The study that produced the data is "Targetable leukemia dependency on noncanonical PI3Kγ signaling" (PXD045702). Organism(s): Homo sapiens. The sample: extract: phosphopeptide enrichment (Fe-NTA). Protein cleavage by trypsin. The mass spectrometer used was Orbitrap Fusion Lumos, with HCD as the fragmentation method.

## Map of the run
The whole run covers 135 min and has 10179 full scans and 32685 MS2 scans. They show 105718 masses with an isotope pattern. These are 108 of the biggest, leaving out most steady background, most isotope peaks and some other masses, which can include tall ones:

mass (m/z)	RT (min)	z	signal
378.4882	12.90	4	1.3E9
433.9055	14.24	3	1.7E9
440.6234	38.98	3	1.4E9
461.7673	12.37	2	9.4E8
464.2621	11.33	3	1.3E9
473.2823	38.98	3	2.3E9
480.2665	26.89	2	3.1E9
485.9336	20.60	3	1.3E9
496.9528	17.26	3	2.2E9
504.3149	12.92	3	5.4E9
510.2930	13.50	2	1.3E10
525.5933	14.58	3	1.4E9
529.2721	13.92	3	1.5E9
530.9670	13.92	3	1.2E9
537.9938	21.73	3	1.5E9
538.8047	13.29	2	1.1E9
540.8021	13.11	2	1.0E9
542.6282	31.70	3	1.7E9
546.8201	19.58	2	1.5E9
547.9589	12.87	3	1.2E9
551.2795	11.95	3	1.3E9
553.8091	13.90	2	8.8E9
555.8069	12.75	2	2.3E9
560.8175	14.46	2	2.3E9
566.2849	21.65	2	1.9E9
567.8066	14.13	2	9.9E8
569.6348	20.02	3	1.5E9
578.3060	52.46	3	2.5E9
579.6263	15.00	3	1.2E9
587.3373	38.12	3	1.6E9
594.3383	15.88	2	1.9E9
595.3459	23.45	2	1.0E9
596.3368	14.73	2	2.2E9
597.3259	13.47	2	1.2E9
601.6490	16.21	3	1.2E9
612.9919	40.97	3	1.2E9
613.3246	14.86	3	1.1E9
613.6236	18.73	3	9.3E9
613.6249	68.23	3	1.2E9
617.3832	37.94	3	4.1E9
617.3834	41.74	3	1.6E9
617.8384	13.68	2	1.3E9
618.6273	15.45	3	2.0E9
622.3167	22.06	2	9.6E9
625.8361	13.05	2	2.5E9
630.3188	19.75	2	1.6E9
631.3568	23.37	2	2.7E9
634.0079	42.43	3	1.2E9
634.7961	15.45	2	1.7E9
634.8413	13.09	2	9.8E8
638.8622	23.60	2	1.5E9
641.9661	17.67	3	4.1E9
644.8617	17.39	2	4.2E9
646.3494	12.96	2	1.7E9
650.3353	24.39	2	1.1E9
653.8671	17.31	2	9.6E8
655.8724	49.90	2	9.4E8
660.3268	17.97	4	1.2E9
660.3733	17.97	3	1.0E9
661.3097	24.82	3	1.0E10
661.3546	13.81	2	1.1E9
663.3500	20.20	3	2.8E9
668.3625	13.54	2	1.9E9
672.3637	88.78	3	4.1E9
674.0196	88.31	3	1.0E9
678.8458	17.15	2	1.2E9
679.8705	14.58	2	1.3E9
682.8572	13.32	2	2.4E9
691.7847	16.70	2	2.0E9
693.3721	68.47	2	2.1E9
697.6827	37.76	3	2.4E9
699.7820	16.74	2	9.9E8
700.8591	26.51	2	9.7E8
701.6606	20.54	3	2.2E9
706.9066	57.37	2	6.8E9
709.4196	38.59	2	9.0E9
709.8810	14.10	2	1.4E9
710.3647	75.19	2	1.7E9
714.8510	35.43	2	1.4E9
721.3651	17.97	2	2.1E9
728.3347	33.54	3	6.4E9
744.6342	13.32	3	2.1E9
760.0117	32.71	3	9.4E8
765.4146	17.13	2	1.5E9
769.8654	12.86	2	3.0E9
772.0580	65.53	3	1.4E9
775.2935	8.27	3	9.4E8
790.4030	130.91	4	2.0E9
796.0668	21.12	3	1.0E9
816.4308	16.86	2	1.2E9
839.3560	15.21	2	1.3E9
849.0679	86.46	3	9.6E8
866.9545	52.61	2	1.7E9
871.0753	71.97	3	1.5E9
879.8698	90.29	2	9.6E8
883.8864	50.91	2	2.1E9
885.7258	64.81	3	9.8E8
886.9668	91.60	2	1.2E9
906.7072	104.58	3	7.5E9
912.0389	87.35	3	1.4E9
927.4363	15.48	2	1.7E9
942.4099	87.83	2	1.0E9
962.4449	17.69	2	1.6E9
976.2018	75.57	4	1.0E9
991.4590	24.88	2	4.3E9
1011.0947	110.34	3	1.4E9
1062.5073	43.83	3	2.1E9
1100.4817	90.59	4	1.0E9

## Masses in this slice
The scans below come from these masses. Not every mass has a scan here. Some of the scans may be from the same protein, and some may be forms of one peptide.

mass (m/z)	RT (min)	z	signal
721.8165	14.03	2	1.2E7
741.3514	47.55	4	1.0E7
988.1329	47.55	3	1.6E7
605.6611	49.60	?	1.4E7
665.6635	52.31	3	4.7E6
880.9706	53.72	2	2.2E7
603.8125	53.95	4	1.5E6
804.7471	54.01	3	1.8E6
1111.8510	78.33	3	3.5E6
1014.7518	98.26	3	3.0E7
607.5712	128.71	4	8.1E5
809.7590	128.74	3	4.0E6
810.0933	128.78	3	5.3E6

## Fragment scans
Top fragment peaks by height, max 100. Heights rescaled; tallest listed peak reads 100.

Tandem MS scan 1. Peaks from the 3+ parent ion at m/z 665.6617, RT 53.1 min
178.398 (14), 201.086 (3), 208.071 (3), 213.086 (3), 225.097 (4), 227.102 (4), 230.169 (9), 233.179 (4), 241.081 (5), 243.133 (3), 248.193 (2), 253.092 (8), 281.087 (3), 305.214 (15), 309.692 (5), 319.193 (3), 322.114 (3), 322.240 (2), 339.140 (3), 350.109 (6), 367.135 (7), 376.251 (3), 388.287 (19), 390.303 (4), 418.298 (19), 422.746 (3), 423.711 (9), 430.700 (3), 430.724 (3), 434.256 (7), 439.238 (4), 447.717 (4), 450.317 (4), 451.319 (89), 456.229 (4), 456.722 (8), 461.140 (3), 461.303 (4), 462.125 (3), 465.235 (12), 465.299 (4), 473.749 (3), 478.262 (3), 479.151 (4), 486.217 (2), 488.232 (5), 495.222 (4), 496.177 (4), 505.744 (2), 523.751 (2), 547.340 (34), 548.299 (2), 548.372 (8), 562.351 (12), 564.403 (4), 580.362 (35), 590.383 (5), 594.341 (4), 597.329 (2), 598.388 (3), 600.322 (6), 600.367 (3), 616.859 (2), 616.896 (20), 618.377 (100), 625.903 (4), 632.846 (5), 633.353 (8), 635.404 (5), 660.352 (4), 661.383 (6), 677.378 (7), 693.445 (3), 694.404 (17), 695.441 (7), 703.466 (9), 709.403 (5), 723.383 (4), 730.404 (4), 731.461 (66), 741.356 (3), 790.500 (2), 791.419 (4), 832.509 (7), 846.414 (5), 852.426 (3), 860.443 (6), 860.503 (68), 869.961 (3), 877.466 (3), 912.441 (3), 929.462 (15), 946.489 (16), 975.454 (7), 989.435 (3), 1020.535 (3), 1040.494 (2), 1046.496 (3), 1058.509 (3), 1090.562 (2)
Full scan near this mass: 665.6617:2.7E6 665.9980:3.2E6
Matched peaks:
y1	451.319
y2	580.362
y3	694.404
y5	975.454
y5^2+	488.232
b1	418.298
b2	547.340
b3	618.377
b4	731.461
b5	860.503
b6	1020.535
y2-18	562.351
y3-17	677.378
y4-17	791.419
y5-98	877.466
y5-98^2+	439.238
b3-18	600.367
a1	390.303
a3	590.383
a4	703.466
a5	832.509
EA internal	201.086
LE internal	243.133
cleaved tag	305.214
Shortlist:
1. (tmtpro)-LEALEC(cam)S(ph)NNEK(tmtpro) - confident, 99%

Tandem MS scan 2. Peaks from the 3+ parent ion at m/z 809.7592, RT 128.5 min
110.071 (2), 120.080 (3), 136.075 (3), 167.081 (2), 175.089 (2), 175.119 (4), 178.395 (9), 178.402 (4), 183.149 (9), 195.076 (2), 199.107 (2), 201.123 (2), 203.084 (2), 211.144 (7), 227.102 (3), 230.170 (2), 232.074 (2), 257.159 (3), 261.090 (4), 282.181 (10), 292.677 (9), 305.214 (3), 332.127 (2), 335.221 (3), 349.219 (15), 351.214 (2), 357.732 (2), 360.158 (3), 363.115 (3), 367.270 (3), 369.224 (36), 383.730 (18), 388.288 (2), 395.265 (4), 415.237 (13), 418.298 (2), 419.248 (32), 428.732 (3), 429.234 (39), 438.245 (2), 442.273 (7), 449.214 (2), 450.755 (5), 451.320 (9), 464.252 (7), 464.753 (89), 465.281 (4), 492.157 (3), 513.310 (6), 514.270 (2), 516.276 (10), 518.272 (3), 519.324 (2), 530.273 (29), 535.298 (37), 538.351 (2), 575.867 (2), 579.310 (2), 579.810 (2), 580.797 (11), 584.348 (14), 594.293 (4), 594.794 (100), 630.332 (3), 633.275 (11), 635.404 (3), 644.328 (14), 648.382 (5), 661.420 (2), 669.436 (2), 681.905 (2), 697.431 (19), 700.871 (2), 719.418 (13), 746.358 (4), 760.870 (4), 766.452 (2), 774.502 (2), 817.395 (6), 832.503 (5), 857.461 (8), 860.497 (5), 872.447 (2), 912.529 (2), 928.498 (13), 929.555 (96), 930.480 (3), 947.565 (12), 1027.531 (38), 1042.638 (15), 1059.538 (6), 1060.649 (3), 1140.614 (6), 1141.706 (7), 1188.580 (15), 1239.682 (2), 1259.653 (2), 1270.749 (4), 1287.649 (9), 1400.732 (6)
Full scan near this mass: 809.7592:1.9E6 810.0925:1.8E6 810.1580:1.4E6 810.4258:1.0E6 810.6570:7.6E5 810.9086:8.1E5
Matched peaks:
y1	175.119
y3	369.224
y5	633.275
y6	746.358
y7	817.395
y8	930.480
y9	1027.531
y9^2+	514.270
y10	1140.614
y11	1239.682
b1	442.273
b2	513.310
b2^2+	257.159
b3	584.348
b3^2+	292.677
b4	697.431
b4^2+	349.219
b5	857.461
b5^2+	429.234
b6	928.498
b6^2+	464.753
b7	1059.538
b7^2+	530.273
b8	1188.580
b8^2+	594.794
b9	1287.649
b9^2+	644.328
b10	1400.732
b10^2+	700.871
y3-18	351.214
y4-98	438.245
y5-98	535.298
y6-98	648.382
y7-98	719.418
y8-98	832.503
y9-98	929.555
y9-98^2+	465.281
y10-98	1042.638
y11-98	1141.706
y12-98	1270.749
a4	669.436
a9	1259.653
AM-28 internal	175.089
LP-28 internal	183.149
AM internal	203.084
LP internal	211.144
C(cam)A internal	232.074
ME internal	261.090
PLA internal	282.181
AME internal	332.127
MEV internal	360.158
C(cam)AM internal	363.115
LPLA internal	395.265
C(cam)AME internal	492.157
imm(H)	110.071
cleaved tag	305.214
Shortlist:
1. (tmtpro)-HAALC(cam)AMEVLPLALPS(ph)PPR - confident, 99%

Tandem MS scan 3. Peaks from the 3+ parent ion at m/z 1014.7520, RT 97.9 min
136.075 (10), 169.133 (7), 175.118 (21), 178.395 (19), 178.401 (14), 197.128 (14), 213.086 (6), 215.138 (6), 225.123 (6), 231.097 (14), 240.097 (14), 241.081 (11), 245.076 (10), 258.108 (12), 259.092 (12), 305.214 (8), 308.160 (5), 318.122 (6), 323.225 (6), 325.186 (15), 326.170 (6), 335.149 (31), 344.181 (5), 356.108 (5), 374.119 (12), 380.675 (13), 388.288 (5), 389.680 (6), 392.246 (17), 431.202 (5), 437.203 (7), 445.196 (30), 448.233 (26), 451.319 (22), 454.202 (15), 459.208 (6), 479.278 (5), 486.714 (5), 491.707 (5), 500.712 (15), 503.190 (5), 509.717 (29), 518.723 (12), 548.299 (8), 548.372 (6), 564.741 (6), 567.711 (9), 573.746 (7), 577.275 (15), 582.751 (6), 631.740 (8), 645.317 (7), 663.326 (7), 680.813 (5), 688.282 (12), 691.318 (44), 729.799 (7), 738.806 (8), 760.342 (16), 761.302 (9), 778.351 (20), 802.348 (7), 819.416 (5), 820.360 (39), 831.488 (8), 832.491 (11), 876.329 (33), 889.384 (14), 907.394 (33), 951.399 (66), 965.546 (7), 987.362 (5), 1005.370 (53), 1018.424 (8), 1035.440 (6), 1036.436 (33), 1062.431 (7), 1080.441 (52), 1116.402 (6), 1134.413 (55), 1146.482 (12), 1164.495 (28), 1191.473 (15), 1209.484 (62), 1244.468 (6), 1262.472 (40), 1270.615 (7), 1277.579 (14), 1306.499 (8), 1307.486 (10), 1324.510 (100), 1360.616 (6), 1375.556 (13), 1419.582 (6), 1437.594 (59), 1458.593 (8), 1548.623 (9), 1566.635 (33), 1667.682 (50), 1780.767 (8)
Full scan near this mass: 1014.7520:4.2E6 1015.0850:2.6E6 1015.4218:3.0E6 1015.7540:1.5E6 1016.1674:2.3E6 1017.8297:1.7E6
Matched peaks:
y1	175.118
y2	335.149
y3	448.233
y4	577.275
y5	691.318
y6	820.360
y7	951.399
y8	1080.441
y9	1209.484
y10	1324.510
y11	1437.594
y12	1566.635
y13	1667.682
y14	1780.767
b1	392.246
b2	479.278
b4	761.302
b5	876.329
b6	1005.370
b7	1134.413
b8	1262.472
b9	1375.556
y2-17	318.122
y3-17	431.202
y6-18	802.348
y8-18	1062.431
y9-18	1191.473
y10-18	1306.499
y10-17	1307.486
y11-18	1419.582
y12-18	1548.623
b3-98	548.299
b4-98	663.326
b5-98	778.351
b6-98	907.394
b6-18	987.362
b7-98	1036.436
b7-18	1116.402
b8-98	1164.495
b8-18	1244.468
b9-98	1277.579
b10-18	1458.593
LT-18 internal	197.128
TE-18 internal	213.086
LT internal	215.138
TE internal	231.097
EQ-18 internal	240.097
EE-18 internal	241.081
DE internal	245.076
EQ internal	258.108
EE internal	259.092
LTE-18 internal	326.170
LTE internal	344.181
DEE-18 internal	356.108
DEE internal	374.119
TELD internal	459.208
cleaved tag	305.214
Shortlist:
1. (tmtpro)-SSS(ph)DDEEQLTELDEEMENEIC(cam)R - fairly confident, 90%
2. (tmtpro)-SS(ph)SDDEEQLTELDEEMENEIC(cam)R - doubtful, 10%

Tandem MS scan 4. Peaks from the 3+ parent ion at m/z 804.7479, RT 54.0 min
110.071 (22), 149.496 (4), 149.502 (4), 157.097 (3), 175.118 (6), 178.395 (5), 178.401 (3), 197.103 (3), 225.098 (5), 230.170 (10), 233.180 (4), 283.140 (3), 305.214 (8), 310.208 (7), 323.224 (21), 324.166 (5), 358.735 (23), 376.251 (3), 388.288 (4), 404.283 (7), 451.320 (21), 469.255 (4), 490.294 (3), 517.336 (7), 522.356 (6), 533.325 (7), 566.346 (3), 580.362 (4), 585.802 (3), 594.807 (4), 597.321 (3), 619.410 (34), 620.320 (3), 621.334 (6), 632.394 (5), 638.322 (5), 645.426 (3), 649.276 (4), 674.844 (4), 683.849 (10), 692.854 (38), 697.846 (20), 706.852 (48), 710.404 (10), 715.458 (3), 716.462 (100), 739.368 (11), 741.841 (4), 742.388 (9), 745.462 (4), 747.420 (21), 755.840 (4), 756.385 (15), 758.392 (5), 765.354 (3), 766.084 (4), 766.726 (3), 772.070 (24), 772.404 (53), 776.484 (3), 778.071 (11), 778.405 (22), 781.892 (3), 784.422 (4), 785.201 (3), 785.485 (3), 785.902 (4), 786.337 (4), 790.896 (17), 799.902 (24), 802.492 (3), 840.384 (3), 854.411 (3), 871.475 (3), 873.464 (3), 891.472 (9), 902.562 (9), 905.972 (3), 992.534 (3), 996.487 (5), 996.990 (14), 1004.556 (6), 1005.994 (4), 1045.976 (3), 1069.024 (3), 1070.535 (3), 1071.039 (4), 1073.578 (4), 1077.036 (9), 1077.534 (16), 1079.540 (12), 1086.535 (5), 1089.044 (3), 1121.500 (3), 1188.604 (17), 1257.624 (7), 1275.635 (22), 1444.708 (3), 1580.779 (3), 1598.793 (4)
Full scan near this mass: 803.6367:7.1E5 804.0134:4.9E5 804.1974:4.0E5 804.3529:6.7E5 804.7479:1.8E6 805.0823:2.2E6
Matched peaks:
y1	451.320
y2	522.356
y3	619.410
y3^2+	310.208
y4	716.462
y4^2+	358.735
y6	902.562
b1	404.283
b2	533.325
b3	632.394
b4	747.420
b6	891.472
b7	1004.556
b11^2+	755.840
y5-18	785.485
y13-98^2+	784.422
b6-18	873.464
b8-98	1073.578
b9-98	1188.604
b10-98	1275.635
b11-98^2+	706.852
b12-98^2+	756.385
b13-98	1598.793
b13-98^2+	799.902
SH-28 internal	197.103
SH internal	225.098
SHV internal	324.166
imm(H)	110.071
cleaved tag	305.214
Shortlist:
1. (tmtpro)-VEVDGSLS(ph)DSHVSPPAK(tmtpro) - fairly confident, 95%

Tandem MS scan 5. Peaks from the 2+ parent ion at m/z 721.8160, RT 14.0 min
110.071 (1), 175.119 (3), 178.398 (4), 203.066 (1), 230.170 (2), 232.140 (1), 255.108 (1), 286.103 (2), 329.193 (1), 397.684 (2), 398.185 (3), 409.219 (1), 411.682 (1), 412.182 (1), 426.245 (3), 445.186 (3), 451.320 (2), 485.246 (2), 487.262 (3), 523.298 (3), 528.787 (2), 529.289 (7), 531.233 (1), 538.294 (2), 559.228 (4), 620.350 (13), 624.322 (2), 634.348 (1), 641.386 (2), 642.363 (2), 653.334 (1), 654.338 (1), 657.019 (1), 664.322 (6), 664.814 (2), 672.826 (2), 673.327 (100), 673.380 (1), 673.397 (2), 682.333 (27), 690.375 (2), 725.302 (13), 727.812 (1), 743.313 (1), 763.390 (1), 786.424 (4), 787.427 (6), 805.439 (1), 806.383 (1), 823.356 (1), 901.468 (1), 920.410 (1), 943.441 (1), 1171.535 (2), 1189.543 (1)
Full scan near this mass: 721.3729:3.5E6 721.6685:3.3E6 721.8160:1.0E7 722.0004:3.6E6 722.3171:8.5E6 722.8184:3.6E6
Matched peaks:
y1	175.119
y2	232.140
y3	329.193
y4	426.245
y5	523.298
y6	620.350
b3	445.186
b4	559.228
y4-17	409.219
y8-98	786.424
y10-98^2+	528.787
b6-98	725.302
b7-98^2+	411.682
a4	531.233
precursor-98^2+	672.826
b7-98^2+ M+1	412.182
Shortlist:
1. (ac)-MDRNPS(ph)PPPPGR - confident, 99%

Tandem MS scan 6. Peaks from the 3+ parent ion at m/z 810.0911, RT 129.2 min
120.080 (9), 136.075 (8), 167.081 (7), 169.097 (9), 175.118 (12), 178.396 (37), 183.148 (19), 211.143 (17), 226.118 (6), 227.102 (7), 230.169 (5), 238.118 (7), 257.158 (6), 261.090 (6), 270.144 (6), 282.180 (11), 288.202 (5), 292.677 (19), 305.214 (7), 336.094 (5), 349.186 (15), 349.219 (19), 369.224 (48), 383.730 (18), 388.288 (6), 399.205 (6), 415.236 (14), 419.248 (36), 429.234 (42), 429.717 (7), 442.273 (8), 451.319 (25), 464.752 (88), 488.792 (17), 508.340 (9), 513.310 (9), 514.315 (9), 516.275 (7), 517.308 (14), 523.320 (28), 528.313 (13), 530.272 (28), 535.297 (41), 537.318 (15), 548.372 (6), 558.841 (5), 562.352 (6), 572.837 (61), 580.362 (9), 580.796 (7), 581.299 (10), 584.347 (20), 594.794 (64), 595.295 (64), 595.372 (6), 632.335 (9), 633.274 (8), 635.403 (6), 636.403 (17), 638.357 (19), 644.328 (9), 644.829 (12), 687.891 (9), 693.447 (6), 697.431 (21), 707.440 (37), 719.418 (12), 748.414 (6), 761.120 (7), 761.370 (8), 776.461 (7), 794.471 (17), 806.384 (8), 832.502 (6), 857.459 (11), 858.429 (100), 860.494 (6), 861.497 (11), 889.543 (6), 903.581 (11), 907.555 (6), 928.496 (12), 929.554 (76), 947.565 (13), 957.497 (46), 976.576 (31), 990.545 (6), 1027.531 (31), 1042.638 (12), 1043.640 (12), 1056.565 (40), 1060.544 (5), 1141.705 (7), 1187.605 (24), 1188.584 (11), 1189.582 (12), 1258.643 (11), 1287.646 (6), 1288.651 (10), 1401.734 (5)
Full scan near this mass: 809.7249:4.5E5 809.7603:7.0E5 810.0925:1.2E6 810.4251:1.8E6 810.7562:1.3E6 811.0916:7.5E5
Matched peaks:
y1	175.118
y3	369.224
y5	633.274
y9	1027.531
b1	442.273
b2	513.310
b2^2+	257.158
b3	584.347
b3^2+	292.677
b4	697.431
b4^2+	349.219
b5	857.459
b5^2+	429.234
b6	928.496
b6^2+	464.752
b7^2+	530.272
b8	1188.584
b8^2+	594.794
b9	1287.646
b9^2+	644.328
y5-98	535.297
y7-98	719.418
y8-98	832.502
y9-98	929.554
y10-98	1042.638
y11-98	1141.705
PLA internal	282.180
cleaved tag	305.214
b2 M+1	514.315
b8^2+ M+1	595.295
b9^2+ M+1	644.829
y10-98 M+1	1043.640
b8 M+1	1189.582
b9 M+1	1288.651
Shortlist:
1. (tmtpro)-HAALC(cam)AMEVLPLALPS(ph)PPR isolated at M+1 - confident, 99%

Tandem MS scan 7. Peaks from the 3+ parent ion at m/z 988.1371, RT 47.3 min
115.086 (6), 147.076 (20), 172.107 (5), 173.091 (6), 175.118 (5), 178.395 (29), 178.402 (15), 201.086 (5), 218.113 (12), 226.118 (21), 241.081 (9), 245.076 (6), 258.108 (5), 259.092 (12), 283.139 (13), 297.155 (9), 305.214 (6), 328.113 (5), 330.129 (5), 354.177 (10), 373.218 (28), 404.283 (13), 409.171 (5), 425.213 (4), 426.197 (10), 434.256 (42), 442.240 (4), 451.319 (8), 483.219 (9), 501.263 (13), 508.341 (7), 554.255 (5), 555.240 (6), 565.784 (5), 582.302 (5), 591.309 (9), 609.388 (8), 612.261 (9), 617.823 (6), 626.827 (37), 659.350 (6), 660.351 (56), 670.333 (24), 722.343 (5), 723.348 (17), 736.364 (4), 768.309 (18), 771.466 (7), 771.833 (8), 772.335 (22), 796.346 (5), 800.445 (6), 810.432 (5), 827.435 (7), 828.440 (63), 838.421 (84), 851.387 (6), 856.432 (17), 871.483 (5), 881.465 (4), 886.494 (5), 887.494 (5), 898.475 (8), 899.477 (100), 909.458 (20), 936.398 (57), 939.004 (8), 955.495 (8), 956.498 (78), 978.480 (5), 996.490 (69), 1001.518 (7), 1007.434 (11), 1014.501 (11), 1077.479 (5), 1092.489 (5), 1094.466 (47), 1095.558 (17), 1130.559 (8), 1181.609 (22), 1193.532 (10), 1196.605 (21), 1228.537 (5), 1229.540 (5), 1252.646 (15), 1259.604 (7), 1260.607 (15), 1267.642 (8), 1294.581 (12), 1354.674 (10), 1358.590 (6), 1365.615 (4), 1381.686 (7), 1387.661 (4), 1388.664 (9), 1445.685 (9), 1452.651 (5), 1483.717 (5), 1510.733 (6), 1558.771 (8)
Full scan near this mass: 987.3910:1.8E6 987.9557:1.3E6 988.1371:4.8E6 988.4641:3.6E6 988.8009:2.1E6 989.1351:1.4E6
Matched peaks:
y1	175.118
y3	373.218
y6	768.309
y8	936.398
y9	1007.434
y10	1094.466
y11	1193.532
y12	1294.581
y13	1365.615
y14	1452.651
b1	434.256
b3	660.351
b5	828.440
b6	899.477
b7	956.498
b9	1181.609
b10	1252.646
b11	1381.686
b12	1510.733
y4-98	442.240
y6-98	670.333
y8-98	838.421
y9-98	909.458
y10-98	996.490
y11-98	1095.558
y12-98	1196.605
y13-98	1267.642
y14-98	1354.674
y15-98	1483.717
b5-18	810.432
b6-18	881.465
a5	800.445
a6	871.483
AT internal	173.091
AE internal	201.086
PQ internal	226.118
EE-18 internal	241.081
EE internal	259.092
GPQ internal	283.139
PQA internal	297.155
AEE internal	330.129
AGPQ internal	354.177
PQAE internal	426.197
PQAEE internal	555.240
cleaved tag	305.214
Shortlist:
1. (tmtpro)-EPEPAAGPQAEESATVSAPAPMS(ph)PTR - confident, 99%

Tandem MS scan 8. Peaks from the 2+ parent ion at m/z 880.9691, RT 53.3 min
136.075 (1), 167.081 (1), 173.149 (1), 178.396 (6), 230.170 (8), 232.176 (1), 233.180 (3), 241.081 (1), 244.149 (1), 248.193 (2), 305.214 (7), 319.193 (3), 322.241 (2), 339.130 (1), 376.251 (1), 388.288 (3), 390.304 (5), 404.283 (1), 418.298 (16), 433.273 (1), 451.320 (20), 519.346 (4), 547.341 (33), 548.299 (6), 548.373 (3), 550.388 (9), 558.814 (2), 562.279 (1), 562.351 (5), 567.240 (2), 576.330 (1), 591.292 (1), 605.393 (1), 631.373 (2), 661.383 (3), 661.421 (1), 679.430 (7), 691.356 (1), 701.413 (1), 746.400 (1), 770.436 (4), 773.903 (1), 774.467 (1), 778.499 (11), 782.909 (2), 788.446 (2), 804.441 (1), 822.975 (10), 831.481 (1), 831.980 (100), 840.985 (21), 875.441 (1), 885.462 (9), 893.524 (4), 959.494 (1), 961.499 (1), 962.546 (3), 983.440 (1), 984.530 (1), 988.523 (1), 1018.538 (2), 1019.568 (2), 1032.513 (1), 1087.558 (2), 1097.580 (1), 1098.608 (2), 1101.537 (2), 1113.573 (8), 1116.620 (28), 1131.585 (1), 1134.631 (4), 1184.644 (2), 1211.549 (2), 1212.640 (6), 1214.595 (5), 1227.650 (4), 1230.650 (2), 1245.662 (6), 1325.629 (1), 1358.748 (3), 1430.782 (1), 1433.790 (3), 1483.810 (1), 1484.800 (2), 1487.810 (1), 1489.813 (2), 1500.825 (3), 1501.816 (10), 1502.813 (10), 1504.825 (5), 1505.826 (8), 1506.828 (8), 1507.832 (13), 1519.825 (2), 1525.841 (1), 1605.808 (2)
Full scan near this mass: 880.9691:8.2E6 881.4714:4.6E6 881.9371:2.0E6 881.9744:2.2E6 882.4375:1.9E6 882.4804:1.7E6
Matched peaks:
y1	451.320
y2	550.388
y3	679.430
y4	778.499
y5	893.524
y8	1214.595
b1	418.298
b2	547.341
b4	701.413
b6	983.440
b8	1211.549
y3-18	661.421
y6-98	962.546
y7-98	1019.568
y8-98	1116.620
y8-98^2+	558.814
y9-98	1245.662
y9-18	1325.629
b5-98	770.436
b6-98	885.462
b7-98	984.530
b8-98	1113.573
b9-98	1212.640
a1	390.304
a2	519.346
precursor-98^2+	831.980
cleaved tag	305.214
Shortlist:
1. (tmtpro)-LEPGS(ph)DVEVK(tmtpro) - confident, 99%

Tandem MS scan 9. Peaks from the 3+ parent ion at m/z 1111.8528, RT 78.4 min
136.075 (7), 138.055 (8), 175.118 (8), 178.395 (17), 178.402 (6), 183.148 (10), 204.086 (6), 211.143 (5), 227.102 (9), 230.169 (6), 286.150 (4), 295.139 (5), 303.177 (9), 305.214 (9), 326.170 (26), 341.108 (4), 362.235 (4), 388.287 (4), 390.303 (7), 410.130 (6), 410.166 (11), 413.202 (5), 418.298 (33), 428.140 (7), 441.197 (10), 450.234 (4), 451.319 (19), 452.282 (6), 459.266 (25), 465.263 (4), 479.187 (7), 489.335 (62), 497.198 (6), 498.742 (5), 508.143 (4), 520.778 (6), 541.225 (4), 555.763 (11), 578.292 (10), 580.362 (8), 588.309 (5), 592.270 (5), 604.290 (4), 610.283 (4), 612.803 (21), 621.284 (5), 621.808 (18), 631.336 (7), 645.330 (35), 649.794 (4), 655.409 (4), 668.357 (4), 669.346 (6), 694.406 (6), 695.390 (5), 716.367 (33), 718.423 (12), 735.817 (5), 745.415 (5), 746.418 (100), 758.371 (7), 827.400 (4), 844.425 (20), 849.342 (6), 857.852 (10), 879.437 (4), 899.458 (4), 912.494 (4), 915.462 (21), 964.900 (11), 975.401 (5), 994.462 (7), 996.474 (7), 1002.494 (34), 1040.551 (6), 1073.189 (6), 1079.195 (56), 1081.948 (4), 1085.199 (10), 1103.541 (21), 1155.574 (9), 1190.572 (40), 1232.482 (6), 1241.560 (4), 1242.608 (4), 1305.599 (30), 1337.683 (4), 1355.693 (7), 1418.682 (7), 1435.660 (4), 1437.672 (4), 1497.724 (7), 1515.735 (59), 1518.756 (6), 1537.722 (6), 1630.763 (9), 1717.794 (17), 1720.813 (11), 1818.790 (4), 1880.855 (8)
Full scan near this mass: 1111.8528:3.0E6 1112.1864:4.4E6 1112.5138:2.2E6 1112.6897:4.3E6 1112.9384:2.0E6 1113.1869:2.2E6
Matched peaks:
y1	175.118
y2	303.177
y4	459.266
y5	588.309
y6	645.330
y7	716.367
y8	844.425
y9	915.462
y10	1002.494
y11	1103.541
y12	1190.572
y13	1305.599
y14	1418.682
y15	1515.735
y15^2+	758.371
y16	1630.763
y17	1717.794
y18	1880.855
b1	418.298
b2	489.335
b4	746.418
b13	1818.790
y2-17	286.150
y8-17	827.400
y15-18	1497.724
b6-98	912.494
b7-98	1040.551
b8-98	1155.574
b9-98	1242.608
b10-98	1355.693
b10-18	1435.660
b11-98	1518.756
b13-98	1720.813
a1	390.303
a4	718.423
precursor-98^3+	1079.195
PL-28 internal	183.148
PL internal	211.143
DPL internal	326.170
SDPL internal	413.202
DPLD internal	441.197
PS(ph)QD internal	508.143
imm(Y)	136.075
cleaved tag	305.214
Shortlist:
1. (tmtpro)-IAPC(cam)PS(ph)QDSLYSDPLDSTSAQAGEGVQR - confident, 99%

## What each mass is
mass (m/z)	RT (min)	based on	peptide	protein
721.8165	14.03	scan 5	(ac)-MDRNPS(ph)PPPPGR	SAAL1
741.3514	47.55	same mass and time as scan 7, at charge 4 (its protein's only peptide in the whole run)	(tmtpro)-EPEPAAGPQAEESATVSAPAPMS(ph)PTR	SCNM1 (rests on one peptide)
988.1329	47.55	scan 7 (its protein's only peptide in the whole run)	(tmtpro)-EPEPAAGPQAEESATVSAPAPMS(ph)PTR	SCNM1 (rests on one peptide)
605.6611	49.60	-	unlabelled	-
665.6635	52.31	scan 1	(tmtpro)-LEALEC(cam)S(ph)NNEK(tmtpro)	ATAD2B
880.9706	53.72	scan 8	(tmtpro)-LEPGS(ph)DVEVK(tmtpro)	ATAD2B
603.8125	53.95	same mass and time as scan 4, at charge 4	(tmtpro)-VEVDGSLS(ph)DSHVSPPAK(tmtpro)	ATAD2B
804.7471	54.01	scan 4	(tmtpro)-VEVDGSLS(ph)DSHVSPPAK(tmtpro)	ATAD2B
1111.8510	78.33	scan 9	(tmtpro)-IAPC(cam)PS(ph)QDSLYSDPLDSTSAQAGEGVQR	DOK1
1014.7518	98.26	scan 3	(tmtpro)-SSS(ph)DDEEQLTELDEEMENEIC(cam)R (site uncertain)	SAAL1
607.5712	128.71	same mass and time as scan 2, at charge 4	(tmtpro)-HAALC(cam)AMEVLPLALPS(ph)PPR	ATAD2B
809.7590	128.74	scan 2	(tmtpro)-HAALC(cam)AMEVLPLALPS(ph)PPR	ATAD2B
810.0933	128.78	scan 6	(tmtpro)-HAALC(cam)AMEVLPLALPS(ph)PPR isolated at M+1	ATAD2B

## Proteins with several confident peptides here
- Scans 1, 2, 4, 6 and 8: 4 peptides of ATPase family AAA domain-containing protein 2B (ATAD2B, Q9ULI0). These scans cover residues 74-90, 924-942 and 1332-1352 of its 1458 residues.
- Scans 3 and 5: 2 peptides of Protein SAAL1 (SAAL1, Q96ER3). These scans cover residues 1-12 and 54-75 of its 474 residues.